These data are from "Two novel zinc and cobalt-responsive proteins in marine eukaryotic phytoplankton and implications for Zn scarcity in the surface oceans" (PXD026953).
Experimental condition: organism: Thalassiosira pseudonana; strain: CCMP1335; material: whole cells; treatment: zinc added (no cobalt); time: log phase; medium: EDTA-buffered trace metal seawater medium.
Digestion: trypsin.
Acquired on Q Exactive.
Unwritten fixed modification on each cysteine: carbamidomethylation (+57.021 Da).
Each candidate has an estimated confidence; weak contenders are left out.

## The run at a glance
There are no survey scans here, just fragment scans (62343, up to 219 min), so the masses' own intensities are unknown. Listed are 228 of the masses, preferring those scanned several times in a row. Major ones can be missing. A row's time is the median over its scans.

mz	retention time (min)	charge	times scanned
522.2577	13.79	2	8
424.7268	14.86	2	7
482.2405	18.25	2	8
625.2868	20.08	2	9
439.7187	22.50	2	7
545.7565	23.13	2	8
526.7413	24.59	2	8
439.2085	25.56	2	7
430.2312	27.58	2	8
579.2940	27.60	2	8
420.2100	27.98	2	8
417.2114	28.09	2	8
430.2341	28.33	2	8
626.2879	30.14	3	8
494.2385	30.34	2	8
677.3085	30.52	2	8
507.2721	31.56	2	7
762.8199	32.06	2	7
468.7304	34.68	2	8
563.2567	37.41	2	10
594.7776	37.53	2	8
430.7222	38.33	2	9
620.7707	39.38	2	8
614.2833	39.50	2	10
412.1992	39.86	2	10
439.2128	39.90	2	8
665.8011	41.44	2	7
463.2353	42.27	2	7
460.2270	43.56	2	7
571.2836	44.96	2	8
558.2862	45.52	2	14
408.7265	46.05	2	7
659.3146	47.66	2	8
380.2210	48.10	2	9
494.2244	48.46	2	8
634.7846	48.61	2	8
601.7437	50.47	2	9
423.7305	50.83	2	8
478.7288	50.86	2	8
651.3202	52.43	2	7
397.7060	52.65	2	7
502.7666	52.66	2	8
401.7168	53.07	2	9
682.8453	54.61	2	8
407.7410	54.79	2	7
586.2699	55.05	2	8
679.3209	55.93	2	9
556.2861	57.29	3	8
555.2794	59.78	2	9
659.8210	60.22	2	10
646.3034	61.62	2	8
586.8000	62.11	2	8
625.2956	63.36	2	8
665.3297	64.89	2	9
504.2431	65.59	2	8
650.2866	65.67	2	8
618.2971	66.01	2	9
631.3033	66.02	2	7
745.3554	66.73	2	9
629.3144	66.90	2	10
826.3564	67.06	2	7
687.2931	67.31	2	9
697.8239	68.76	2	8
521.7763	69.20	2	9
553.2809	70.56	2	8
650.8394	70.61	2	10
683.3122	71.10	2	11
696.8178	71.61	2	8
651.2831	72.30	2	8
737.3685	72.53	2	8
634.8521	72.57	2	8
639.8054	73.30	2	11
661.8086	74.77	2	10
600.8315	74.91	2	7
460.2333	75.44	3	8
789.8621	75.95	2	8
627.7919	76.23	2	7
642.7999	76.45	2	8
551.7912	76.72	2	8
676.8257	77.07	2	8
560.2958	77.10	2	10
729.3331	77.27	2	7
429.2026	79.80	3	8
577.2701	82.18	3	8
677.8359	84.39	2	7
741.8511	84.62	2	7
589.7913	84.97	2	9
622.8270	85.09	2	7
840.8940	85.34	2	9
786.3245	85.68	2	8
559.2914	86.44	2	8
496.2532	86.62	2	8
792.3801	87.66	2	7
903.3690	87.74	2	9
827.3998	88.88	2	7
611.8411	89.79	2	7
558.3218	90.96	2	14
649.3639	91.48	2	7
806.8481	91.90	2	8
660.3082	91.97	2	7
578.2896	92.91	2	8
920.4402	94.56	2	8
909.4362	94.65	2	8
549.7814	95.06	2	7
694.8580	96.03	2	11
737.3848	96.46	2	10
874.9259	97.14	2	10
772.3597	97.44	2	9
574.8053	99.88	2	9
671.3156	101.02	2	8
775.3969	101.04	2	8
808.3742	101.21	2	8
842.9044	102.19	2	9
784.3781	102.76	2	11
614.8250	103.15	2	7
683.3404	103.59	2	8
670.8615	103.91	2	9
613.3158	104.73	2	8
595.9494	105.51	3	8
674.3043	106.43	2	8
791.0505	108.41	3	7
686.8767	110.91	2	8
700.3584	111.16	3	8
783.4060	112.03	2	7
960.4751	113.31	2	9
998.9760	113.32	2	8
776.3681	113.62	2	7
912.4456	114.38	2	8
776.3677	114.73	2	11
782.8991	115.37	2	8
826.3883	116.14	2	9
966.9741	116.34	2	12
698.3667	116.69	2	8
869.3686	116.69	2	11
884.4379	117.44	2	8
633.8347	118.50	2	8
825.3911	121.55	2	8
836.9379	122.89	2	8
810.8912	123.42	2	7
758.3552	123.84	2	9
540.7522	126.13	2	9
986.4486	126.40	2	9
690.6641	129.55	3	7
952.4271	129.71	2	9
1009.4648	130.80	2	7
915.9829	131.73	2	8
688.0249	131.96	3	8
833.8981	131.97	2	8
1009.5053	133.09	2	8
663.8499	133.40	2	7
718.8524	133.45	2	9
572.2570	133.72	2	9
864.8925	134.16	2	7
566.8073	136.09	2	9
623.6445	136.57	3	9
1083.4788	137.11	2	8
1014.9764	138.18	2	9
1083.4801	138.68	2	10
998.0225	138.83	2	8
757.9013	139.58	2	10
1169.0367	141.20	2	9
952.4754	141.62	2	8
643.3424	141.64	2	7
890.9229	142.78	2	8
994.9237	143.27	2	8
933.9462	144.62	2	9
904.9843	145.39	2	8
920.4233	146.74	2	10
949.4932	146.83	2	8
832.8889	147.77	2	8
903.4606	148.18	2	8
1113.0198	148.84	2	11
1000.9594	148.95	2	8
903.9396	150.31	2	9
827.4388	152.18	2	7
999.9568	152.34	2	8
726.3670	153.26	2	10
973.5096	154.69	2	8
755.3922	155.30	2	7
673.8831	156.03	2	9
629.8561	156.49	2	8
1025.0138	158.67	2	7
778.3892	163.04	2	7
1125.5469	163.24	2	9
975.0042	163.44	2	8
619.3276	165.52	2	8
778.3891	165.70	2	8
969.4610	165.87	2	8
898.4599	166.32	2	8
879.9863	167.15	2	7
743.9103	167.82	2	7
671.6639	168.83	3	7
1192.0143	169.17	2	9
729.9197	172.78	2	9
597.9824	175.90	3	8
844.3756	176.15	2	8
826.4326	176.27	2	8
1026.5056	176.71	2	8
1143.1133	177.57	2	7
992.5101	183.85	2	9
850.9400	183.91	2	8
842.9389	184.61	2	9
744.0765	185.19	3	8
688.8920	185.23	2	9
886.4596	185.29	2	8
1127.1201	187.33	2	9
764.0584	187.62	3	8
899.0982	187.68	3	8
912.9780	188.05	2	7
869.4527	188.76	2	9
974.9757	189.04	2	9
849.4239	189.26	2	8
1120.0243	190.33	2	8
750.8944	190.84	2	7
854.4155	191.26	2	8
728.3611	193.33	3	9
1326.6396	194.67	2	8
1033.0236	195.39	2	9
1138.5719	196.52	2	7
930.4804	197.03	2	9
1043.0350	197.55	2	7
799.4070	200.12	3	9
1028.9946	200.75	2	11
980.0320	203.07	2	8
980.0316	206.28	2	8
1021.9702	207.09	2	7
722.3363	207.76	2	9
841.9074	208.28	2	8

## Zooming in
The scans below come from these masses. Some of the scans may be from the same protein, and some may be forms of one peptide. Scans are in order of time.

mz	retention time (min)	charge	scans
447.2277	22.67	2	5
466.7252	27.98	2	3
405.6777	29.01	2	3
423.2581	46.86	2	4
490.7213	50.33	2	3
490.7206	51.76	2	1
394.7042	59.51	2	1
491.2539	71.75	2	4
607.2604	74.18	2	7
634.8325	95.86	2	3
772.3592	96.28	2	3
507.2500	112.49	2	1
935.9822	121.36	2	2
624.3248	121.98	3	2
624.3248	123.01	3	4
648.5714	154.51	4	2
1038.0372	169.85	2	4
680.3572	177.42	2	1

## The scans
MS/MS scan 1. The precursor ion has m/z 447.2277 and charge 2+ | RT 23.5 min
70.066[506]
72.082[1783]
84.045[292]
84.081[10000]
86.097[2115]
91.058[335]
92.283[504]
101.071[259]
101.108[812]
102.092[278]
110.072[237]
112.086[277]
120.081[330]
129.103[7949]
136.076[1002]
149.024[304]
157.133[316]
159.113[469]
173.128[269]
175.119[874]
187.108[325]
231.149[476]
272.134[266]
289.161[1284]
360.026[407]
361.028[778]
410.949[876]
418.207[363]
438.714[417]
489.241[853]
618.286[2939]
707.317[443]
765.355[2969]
Interpretation: KFEAENR 99%
Peak annotations:
m/z 84.05: imm(E-H2O)
m/z 84.08: imm(K-NH3)
m/z 101.11: a1
m/z 112.09: imm(R-NH3)
m/z 120.08: imm(F)
m/z 175.12: y1
m/z 272.13: y2-NH3
m/z 289.16: y2
m/z 418.21: y3
m/z 438.71: prec-NH3^2
m/z 489.24: y4
m/z 618.29: y5
m/z 765.36: y6

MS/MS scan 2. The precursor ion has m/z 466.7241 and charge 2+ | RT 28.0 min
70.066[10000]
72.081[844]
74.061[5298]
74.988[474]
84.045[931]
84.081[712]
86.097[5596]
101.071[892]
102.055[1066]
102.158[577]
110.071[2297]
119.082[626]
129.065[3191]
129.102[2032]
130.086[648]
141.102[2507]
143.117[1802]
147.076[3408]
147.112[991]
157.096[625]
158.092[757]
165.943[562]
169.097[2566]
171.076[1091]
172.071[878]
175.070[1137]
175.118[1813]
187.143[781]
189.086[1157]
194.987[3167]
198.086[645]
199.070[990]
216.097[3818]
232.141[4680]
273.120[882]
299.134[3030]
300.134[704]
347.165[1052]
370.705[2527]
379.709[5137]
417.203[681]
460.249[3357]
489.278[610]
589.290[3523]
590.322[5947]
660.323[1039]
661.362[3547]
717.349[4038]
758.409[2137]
Interpretation: TNGAELDGR 99%
Peak annotations:
m/z 74.06: a1
m/z 84.05: imm(E-H2O)
m/z 86.10: imm(L/I)
m/z 102.06: imm(E)
m/z 158.09: y1-NH3
m/z 175.12: y1
m/z 198.09: b2-H2O
m/z 199.07: b2-NH3
m/z 216.10: b2
m/z 232.14: y2
m/z 273.12: b3
m/z 347.17: y3
m/z 460.25: y4
m/z 589.29: y5
m/z 660.32: y6
m/z 717.35: y7

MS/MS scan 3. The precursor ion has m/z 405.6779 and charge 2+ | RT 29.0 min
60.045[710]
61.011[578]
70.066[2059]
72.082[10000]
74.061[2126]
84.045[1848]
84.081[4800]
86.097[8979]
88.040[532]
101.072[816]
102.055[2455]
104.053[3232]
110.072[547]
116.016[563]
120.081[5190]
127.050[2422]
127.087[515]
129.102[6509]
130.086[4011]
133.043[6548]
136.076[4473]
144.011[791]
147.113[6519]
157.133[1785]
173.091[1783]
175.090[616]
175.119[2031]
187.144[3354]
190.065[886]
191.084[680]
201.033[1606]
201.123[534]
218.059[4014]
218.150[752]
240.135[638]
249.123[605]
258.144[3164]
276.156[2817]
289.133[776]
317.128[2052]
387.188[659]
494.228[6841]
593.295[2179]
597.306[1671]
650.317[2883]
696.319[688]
Interpretation: CGVSMEK 99%
Peak annotations:
m/z 60.05: imm(S)
m/z 72.08: imm(V)
m/z 84.05: imm(E-H2O)
m/z 84.08: imm(K-NH3)
m/z 102.06: imm(E)
m/z 104.05: imm(M)
m/z 129.10: y1-H2O
m/z 130.09: y1-NH3
m/z 133.04: a1
m/z 147.11: y1
m/z 190.07: a2
m/z 218.06: b2
m/z 258.14: y2-H2O
m/z 276.16: y2
m/z 289.13: a3
m/z 317.13: b3
m/z 494.23: y4
m/z 593.30: y5
m/z 650.32: y6

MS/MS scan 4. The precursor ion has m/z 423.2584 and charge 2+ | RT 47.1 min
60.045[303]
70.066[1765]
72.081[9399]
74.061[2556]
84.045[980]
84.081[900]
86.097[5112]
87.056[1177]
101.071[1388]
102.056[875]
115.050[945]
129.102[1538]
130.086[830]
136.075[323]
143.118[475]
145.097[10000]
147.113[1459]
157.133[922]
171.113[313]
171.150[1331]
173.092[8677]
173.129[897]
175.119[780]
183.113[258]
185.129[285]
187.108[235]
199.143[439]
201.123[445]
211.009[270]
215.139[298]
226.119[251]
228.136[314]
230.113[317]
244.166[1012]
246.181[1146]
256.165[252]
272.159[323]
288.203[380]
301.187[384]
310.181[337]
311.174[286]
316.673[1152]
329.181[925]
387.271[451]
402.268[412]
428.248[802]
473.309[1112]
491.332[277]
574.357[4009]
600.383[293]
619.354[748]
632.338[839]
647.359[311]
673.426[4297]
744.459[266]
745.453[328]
Interpretation: TAVTAGVVK 99%
Peak annotations:
m/z 72.08: imm(V)
m/z 74.06: a1
m/z 84.08: imm(K-NH3)
m/z 129.10: y1-H2O
m/z 130.09: y1-NH3
m/z 143.12: internal AV-CO
m/z 145.10: a2
m/z 147.11: y1
m/z 171.11: internal AV
m/z 171.15: internal VV-CO
m/z 173.09: b2
m/z 173.13: internal VT-CO
m/z 183.11: internal VT-H2O
m/z 199.14: internal VV
m/z 201.12: internal VT
m/z 228.14: internal AGV
m/z 230.11: internal TAG
m/z 244.17: a3
m/z 246.18: y2
m/z 256.17: internal GVV
m/z 272.16: b3
m/z 329.18: internal VTAG
m/z 402.27: y4
m/z 473.31: y5
m/z 574.36: y6
m/z 673.43: y7
m/z 744.46: y8

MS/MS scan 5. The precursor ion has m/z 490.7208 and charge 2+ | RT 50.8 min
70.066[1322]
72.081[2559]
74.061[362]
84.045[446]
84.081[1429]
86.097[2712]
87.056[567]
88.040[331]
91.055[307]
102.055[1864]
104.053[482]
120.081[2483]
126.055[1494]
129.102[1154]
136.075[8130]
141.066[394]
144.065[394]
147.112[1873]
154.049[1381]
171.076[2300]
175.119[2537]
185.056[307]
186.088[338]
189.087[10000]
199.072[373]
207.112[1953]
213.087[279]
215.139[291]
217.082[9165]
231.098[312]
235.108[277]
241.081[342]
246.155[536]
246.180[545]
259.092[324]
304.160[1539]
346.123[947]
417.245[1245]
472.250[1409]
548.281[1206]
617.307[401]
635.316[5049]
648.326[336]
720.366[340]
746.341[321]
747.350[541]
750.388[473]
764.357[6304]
Interpretation: SEESMIER 99%
Peak annotations:
m/z 84.05: imm(E-H2O)
m/z 86.10: imm(L/I)
m/z 102.06: imm(E)
m/z 104.05: imm(M)
m/z 175.12: y1
m/z 189.09: a2
m/z 199.07: b2-H2O
m/z 217.08: b2
m/z 231.10: internal EE-CO
m/z 241.08: internal EE-H2O
m/z 259.09: internal EE
m/z 304.16: y2
m/z 346.12: b3
m/z 417.25: y3
m/z 548.28: y4
m/z 617.31: y5-H2O
m/z 635.32: y5
m/z 746.34: y6-H2O
m/z 764.36: y6

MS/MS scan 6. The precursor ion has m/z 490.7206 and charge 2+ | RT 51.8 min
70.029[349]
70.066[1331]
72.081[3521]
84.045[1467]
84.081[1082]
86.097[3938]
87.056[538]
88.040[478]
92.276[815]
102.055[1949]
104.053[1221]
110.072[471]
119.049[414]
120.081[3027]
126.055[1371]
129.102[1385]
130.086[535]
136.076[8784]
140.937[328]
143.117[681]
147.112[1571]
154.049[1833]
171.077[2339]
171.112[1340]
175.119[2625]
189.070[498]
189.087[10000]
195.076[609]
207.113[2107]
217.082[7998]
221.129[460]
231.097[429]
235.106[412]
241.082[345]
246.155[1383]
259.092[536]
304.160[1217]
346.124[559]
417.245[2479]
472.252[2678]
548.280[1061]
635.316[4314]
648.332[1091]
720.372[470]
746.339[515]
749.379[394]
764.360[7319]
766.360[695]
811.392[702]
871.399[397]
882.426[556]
The same precursor as scan 5. The peaks in common include scan 5's b2, b3, y1, y2, y3, y4, y5 and y6.
Interpretation: SEESMIER 99%
Peak annotations:
m/z 84.05: imm(E-H2O)
m/z 86.10: imm(L/I)
m/z 102.06: imm(E)
m/z 104.05: imm(M)
m/z 175.12: y1
m/z 189.09: a2
m/z 217.08: b2
m/z 231.10: internal EE-CO
m/z 241.08: internal EE-H2O
m/z 259.09: internal EE
m/z 304.16: y2
m/z 346.12: b3
m/z 417.25: y3
m/z 548.28: y4
m/z 635.32: y5
m/z 764.36: y6

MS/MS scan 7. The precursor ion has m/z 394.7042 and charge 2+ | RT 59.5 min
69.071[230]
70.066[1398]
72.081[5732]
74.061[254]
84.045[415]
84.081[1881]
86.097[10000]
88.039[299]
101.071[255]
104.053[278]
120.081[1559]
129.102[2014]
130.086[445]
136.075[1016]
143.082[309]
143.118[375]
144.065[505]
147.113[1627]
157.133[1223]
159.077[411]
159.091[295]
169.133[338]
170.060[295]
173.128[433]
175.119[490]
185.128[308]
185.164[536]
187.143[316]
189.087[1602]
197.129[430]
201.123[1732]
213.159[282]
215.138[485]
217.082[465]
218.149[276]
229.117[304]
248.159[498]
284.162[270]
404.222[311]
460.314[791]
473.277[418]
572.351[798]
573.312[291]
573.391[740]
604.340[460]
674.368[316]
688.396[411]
Interpretation: no peptide assigned

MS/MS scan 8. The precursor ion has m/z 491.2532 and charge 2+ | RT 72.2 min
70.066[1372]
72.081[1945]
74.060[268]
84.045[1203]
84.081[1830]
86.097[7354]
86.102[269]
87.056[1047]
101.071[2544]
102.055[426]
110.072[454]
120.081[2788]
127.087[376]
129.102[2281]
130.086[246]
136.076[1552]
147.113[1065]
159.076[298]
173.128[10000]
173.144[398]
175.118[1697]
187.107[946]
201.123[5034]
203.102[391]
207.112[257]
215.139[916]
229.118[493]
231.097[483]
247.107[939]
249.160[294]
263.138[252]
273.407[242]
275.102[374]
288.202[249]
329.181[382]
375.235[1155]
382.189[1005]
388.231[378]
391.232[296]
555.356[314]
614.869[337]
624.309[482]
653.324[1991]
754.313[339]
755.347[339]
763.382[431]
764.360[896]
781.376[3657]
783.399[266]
Interpretation: SIQYDSLR 95%
Peak annotations:
m/z 84.05: imm(Q-NH3)
m/z 86.10: imm(L/I)
m/z 101.07: imm(Q)
m/z 136.08: imm(Y)
m/z 173.13: a2
m/z 175.12: y1
m/z 201.12: b2
m/z 288.20: y2
m/z 329.18: b3
m/z 375.24: y3
m/z 382.19: y6-H2O^2
m/z 653.32: y5
m/z 764.36: y6-NH3
m/z 781.38: y6

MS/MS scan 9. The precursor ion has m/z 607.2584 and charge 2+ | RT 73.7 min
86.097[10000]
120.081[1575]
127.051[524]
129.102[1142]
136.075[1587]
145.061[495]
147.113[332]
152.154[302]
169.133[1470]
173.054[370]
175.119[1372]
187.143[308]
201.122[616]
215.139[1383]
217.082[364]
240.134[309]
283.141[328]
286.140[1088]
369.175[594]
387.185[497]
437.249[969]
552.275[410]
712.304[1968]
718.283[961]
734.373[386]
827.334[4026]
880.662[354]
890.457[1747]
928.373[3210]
Interpretation: GDLTDCDYVR 99%
Peak annotations:
m/z 86.10: imm(L/I)
m/z 136.08: imm(Y)
m/z 145.06: a2
m/z 173.05: b2
m/z 175.12: y1
m/z 187.14: internal LT-CO
m/z 215.14: internal LT
m/z 217.08: internal TD
m/z 286.14: b3
m/z 369.18: b4-H2O
m/z 387.19: b4
m/z 437.25: y3
m/z 552.28: y4
m/z 712.30: y5
m/z 827.33: y6
m/z 928.37: y7

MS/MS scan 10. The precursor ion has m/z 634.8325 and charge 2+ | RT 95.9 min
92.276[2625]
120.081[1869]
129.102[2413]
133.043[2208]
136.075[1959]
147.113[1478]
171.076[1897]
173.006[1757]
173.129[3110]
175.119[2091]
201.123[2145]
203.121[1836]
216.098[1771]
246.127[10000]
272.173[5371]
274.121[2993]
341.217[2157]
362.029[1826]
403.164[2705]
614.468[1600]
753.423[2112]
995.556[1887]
Interpretation: CIEIAINNPPK 90%
Peak annotations:
m/z 129.10: y1-H2O
m/z 133.04: a1
m/z 147.11: y1
m/z 246.13: a2
m/z 274.12: b2
m/z 341.22: y3
m/z 403.16: b3
m/z 753.42: y7
m/z 995.56: y9

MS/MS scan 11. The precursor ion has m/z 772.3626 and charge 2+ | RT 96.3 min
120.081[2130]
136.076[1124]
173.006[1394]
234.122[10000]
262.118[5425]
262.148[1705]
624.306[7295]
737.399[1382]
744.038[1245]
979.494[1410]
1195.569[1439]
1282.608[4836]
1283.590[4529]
Interpretation: NFSSENQISQFSR 99%
Peak annotations:
m/z 120.08: imm(F)
m/z 234.12: a2
m/z 262.12: b2
m/z 262.15: y2
m/z 624.31: y5
m/z 737.40: y6
m/z 979.49: y8
m/z 1195.57: y10
m/z 1282.61: y11

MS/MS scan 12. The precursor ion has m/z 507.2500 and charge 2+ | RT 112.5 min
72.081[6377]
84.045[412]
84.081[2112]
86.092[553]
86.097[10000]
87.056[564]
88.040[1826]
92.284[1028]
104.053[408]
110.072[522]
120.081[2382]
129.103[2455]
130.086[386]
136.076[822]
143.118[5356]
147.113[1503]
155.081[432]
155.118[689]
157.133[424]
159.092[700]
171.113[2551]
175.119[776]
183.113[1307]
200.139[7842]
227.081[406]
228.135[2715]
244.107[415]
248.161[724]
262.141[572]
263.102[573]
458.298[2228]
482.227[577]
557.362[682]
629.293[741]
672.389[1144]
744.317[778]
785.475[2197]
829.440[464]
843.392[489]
Interpretation: GLVDFGYDK 99%
Peak annotations:
m/z 72.08: imm(V)
m/z 84.08: imm(K-NH3)
m/z 86.10: imm(L/I)
m/z 88.04: imm(D)
m/z 120.08: imm(F)
m/z 129.10: y1-H2O
m/z 130.09: y1-NH3
m/z 136.08: imm(Y)
m/z 143.12: a2
m/z 147.11: y1
m/z 171.11: b2
m/z 262.14: y2
m/z 263.10: internal DF
m/z 482.23: y4
m/z 629.29: y5
m/z 744.32: y6
m/z 843.39: y7

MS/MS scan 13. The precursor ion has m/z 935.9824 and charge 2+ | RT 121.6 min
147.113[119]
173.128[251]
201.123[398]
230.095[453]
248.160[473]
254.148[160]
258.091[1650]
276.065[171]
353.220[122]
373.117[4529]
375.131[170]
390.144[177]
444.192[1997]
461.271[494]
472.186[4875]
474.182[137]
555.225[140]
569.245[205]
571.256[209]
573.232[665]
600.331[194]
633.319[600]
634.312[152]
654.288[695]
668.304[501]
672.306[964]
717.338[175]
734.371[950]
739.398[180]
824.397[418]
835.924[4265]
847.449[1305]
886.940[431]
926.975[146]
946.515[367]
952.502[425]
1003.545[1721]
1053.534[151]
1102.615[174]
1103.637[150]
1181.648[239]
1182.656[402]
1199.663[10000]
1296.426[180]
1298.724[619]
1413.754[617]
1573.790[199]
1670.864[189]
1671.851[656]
Interpretation: VTPCDVPVGVITGDNVTK 99%
Peak annotations:
m/z 147.11: y1
m/z 173.13: a2
m/z 201.12: b2
m/z 230.10: internal PC-CO
m/z 248.16: y2
m/z 254.15: internal PVG
m/z 258.09: internal PC
m/z 276.07: internal CD
m/z 353.22: internal VPVG
m/z 373.12: internal PCD
m/z 375.13: internal CDV
m/z 461.27: y4
m/z 472.19: internal PCDV
m/z 555.23: b5-H2O
m/z 573.23: b5
m/z 600.33: y12^2
m/z 633.32: y6
m/z 654.29: b6-H2O
m/z 668.30: internal PCDVPV
m/z 672.31: b6
m/z 717.34: y7-NH3
m/z 734.37: y7
m/z 835.92: y16^2
m/z 847.45: y8
m/z 926.98: prec-H2O^2
m/z 946.52: y9
m/z 1003.55: y10
m/z 1102.62: y11
m/z 1181.65: y12-H2O
m/z 1199.66: y12
m/z 1298.72: y13
m/z 1413.75: y14
m/z 1573.79: y15

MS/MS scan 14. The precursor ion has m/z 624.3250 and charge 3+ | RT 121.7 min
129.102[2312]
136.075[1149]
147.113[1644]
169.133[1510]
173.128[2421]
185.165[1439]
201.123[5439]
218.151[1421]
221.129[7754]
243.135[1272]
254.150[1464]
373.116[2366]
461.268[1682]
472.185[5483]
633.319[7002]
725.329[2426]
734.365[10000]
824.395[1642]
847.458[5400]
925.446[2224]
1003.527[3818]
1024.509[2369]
Same neutral mass as scan 13, in a different charge state and at about the same time. The peaks in common include scan 13's b2, y1, y4, y6, y7, y8 and y10.
Interpretation: VTPCDVPVGVITGDNVTK 90%
Peak annotations:
m/z 129.10: y1-H2O
m/z 147.11: y1
m/z 173.13: a2
m/z 201.12: b2
m/z 254.15: internal PVG
m/z 373.12: internal PCD
m/z 461.27: y4
m/z 472.19: internal PCDV
m/z 633.32: y6
m/z 734.37: y7
m/z 847.46: y8
m/z 925.45: b9
m/z 1003.53: y10
m/z 1024.51: b10

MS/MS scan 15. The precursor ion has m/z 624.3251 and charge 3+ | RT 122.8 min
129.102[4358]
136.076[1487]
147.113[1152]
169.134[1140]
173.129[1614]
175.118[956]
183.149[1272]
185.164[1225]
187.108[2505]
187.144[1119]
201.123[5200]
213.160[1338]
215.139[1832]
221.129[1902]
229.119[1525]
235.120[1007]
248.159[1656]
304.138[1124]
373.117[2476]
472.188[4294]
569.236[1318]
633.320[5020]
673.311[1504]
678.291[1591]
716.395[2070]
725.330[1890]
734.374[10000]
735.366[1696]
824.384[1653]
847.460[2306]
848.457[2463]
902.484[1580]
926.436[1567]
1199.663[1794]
Same precursor as scan 14. Recurring here: that scan's b2, y1, y6, y7 and y8.
Interpretation: VTPCDVPVGVITGDNVTK 90%
Peak annotations:
m/z 129.10: y1-H2O
m/z 147.11: y1
m/z 173.13: a2
m/z 201.12: b2
m/z 248.16: y2
m/z 373.12: internal PCD
m/z 472.19: internal PCDV
m/z 569.24: internal PCDVP
m/z 633.32: y6
m/z 734.37: y7
m/z 847.46: y8
m/z 848.46: y8 M+1
m/z 1199.66: y12

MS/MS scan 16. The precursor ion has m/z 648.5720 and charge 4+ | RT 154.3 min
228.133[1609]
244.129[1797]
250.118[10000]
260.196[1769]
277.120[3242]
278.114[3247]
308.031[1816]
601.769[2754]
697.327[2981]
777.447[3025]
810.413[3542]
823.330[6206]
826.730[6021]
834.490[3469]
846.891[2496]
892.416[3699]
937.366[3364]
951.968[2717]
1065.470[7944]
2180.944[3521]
Interpretation: LGSTSDKPIFLVMHGGSGSTDDEIK 90%
Peak annotations:
m/z 260.20: y2
m/z 601.77: y12^2
m/z 826.73: y24^3
m/z 846.89: y16^2
m/z 951.97: y18^2
m/z 1065.47: y11

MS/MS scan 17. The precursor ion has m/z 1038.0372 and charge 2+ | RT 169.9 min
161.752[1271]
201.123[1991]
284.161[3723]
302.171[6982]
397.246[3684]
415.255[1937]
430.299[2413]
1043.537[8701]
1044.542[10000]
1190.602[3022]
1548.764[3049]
Interpretation: SITIINNEFPTANDDLGLK 90%
Peak annotations:
m/z 201.12: b2
m/z 284.16: b3-H2O
m/z 302.17: b3
m/z 397.25: b4-H2O
m/z 415.26: b4
m/z 430.30: y4
m/z 1043.54: y10
m/z 1044.54: y10 M+1
m/z 1190.60: y11

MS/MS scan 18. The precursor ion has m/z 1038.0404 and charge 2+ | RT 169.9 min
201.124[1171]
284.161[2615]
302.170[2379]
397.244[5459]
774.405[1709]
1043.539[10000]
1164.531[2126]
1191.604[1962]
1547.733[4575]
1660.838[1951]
Same precursor as scan 17 and at about the same time. Shared peaks include scan 17's b2, b3 and y10.
Interpretation: SITIINNEFPTANDDLGLK 90%
Peak annotations:
m/z 201.12: b2
m/z 284.16: b3-H2O
m/z 302.17: b3
m/z 397.24: b4-H2O
m/z 774.41: y7
m/z 1043.54: y10
m/z 1547.73: y14
m/z 1660.84: y15

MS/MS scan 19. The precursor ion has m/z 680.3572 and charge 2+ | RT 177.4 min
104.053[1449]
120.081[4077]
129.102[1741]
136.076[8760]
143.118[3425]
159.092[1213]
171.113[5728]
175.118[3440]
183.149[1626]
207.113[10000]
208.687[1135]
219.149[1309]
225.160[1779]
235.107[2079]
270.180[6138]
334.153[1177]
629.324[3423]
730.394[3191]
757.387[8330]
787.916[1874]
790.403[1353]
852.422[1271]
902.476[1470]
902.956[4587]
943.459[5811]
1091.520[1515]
Interpretation: GIVFWGAPLEDR 99%
Peak annotations:
m/z 120.08: imm(F)
m/z 143.12: a2
m/z 159.09: imm(W)
m/z 171.11: b2
m/z 175.12: y1
m/z 270.18: b3
m/z 334.15: internal FW
m/z 629.32: y5
m/z 757.39: y7
m/z 943.46: y8

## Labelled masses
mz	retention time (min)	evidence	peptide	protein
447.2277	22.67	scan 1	KFEAENR	fructose-bisphosphate aldolase (B8C631)
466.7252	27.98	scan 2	TNGAELDGR	RRM domain-containing protein (B8CAB9)
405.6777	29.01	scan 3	CGVSMEK	fructose-bisphosphate aldolase (B8C631)
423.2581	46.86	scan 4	TAVTAGVVK	fructose-bisphosphate aldolase (B8C631)
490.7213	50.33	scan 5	SEESMIER	fructose-bisphosphate aldolase (B8C631)
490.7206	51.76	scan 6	SEESMIER	fructose-bisphosphate aldolase (B8C631)
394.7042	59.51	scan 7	unknown	-
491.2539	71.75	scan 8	SIQYDSLR	SSD domain-containing protein (B8BTM9)
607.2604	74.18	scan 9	GDLTDCDYVR	SSD domain-containing protein (B8BTM9)
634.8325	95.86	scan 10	CIEIAINNPPK	SQDB1
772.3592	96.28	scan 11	NFSSENQISQFSR	SSD domain-containing protein (B8BTM9)
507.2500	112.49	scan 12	GLVDFGYDK	SSD domain-containing protein (B8BTM9)
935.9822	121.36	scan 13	VTPCDVPVGVITGDNVTK	fructose-bisphosphate aldolase (B8C631)
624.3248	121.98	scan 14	VTPCDVPVGVITGDNVTK	fructose-bisphosphate aldolase (B8C631)
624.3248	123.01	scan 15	VTPCDVPVGVITGDNVTK	fructose-bisphosphate aldolase (B8C631)
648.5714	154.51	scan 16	LGSTSDKPIFLVMHGGSGSTDDEIK	fructose-bisphosphate aldolase (B8C631)
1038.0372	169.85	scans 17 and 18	SITIINNEFPTANDDLGLK	SSD domain-containing protein (B8BTM9)
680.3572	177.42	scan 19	GIVFWGAPLEDR	SSD domain-containing protein (B8BTM9)

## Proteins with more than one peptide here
- Scans 1, 3, 4, 5, 6, 13, 14, 15 and 16: 6 peptides of fructose-bisphosphate aldolase (THAPSDRAFT_270288, B8C631, Thalassiosira pseudonana). These scans cover residues 2-19, 249-282, 299-305 and 335-349 of its 393 residues.
- Scans 8, 9, 11, 12, 17, 18 and 19: 6 peptides of SSD domain-containing protein (THAPSDRAFT_21161, B8BTM9, Thalassiosira pseudonana). These scans cover residues 169-176, 367-400, 724-742 and 825-834 of its 1118 residues.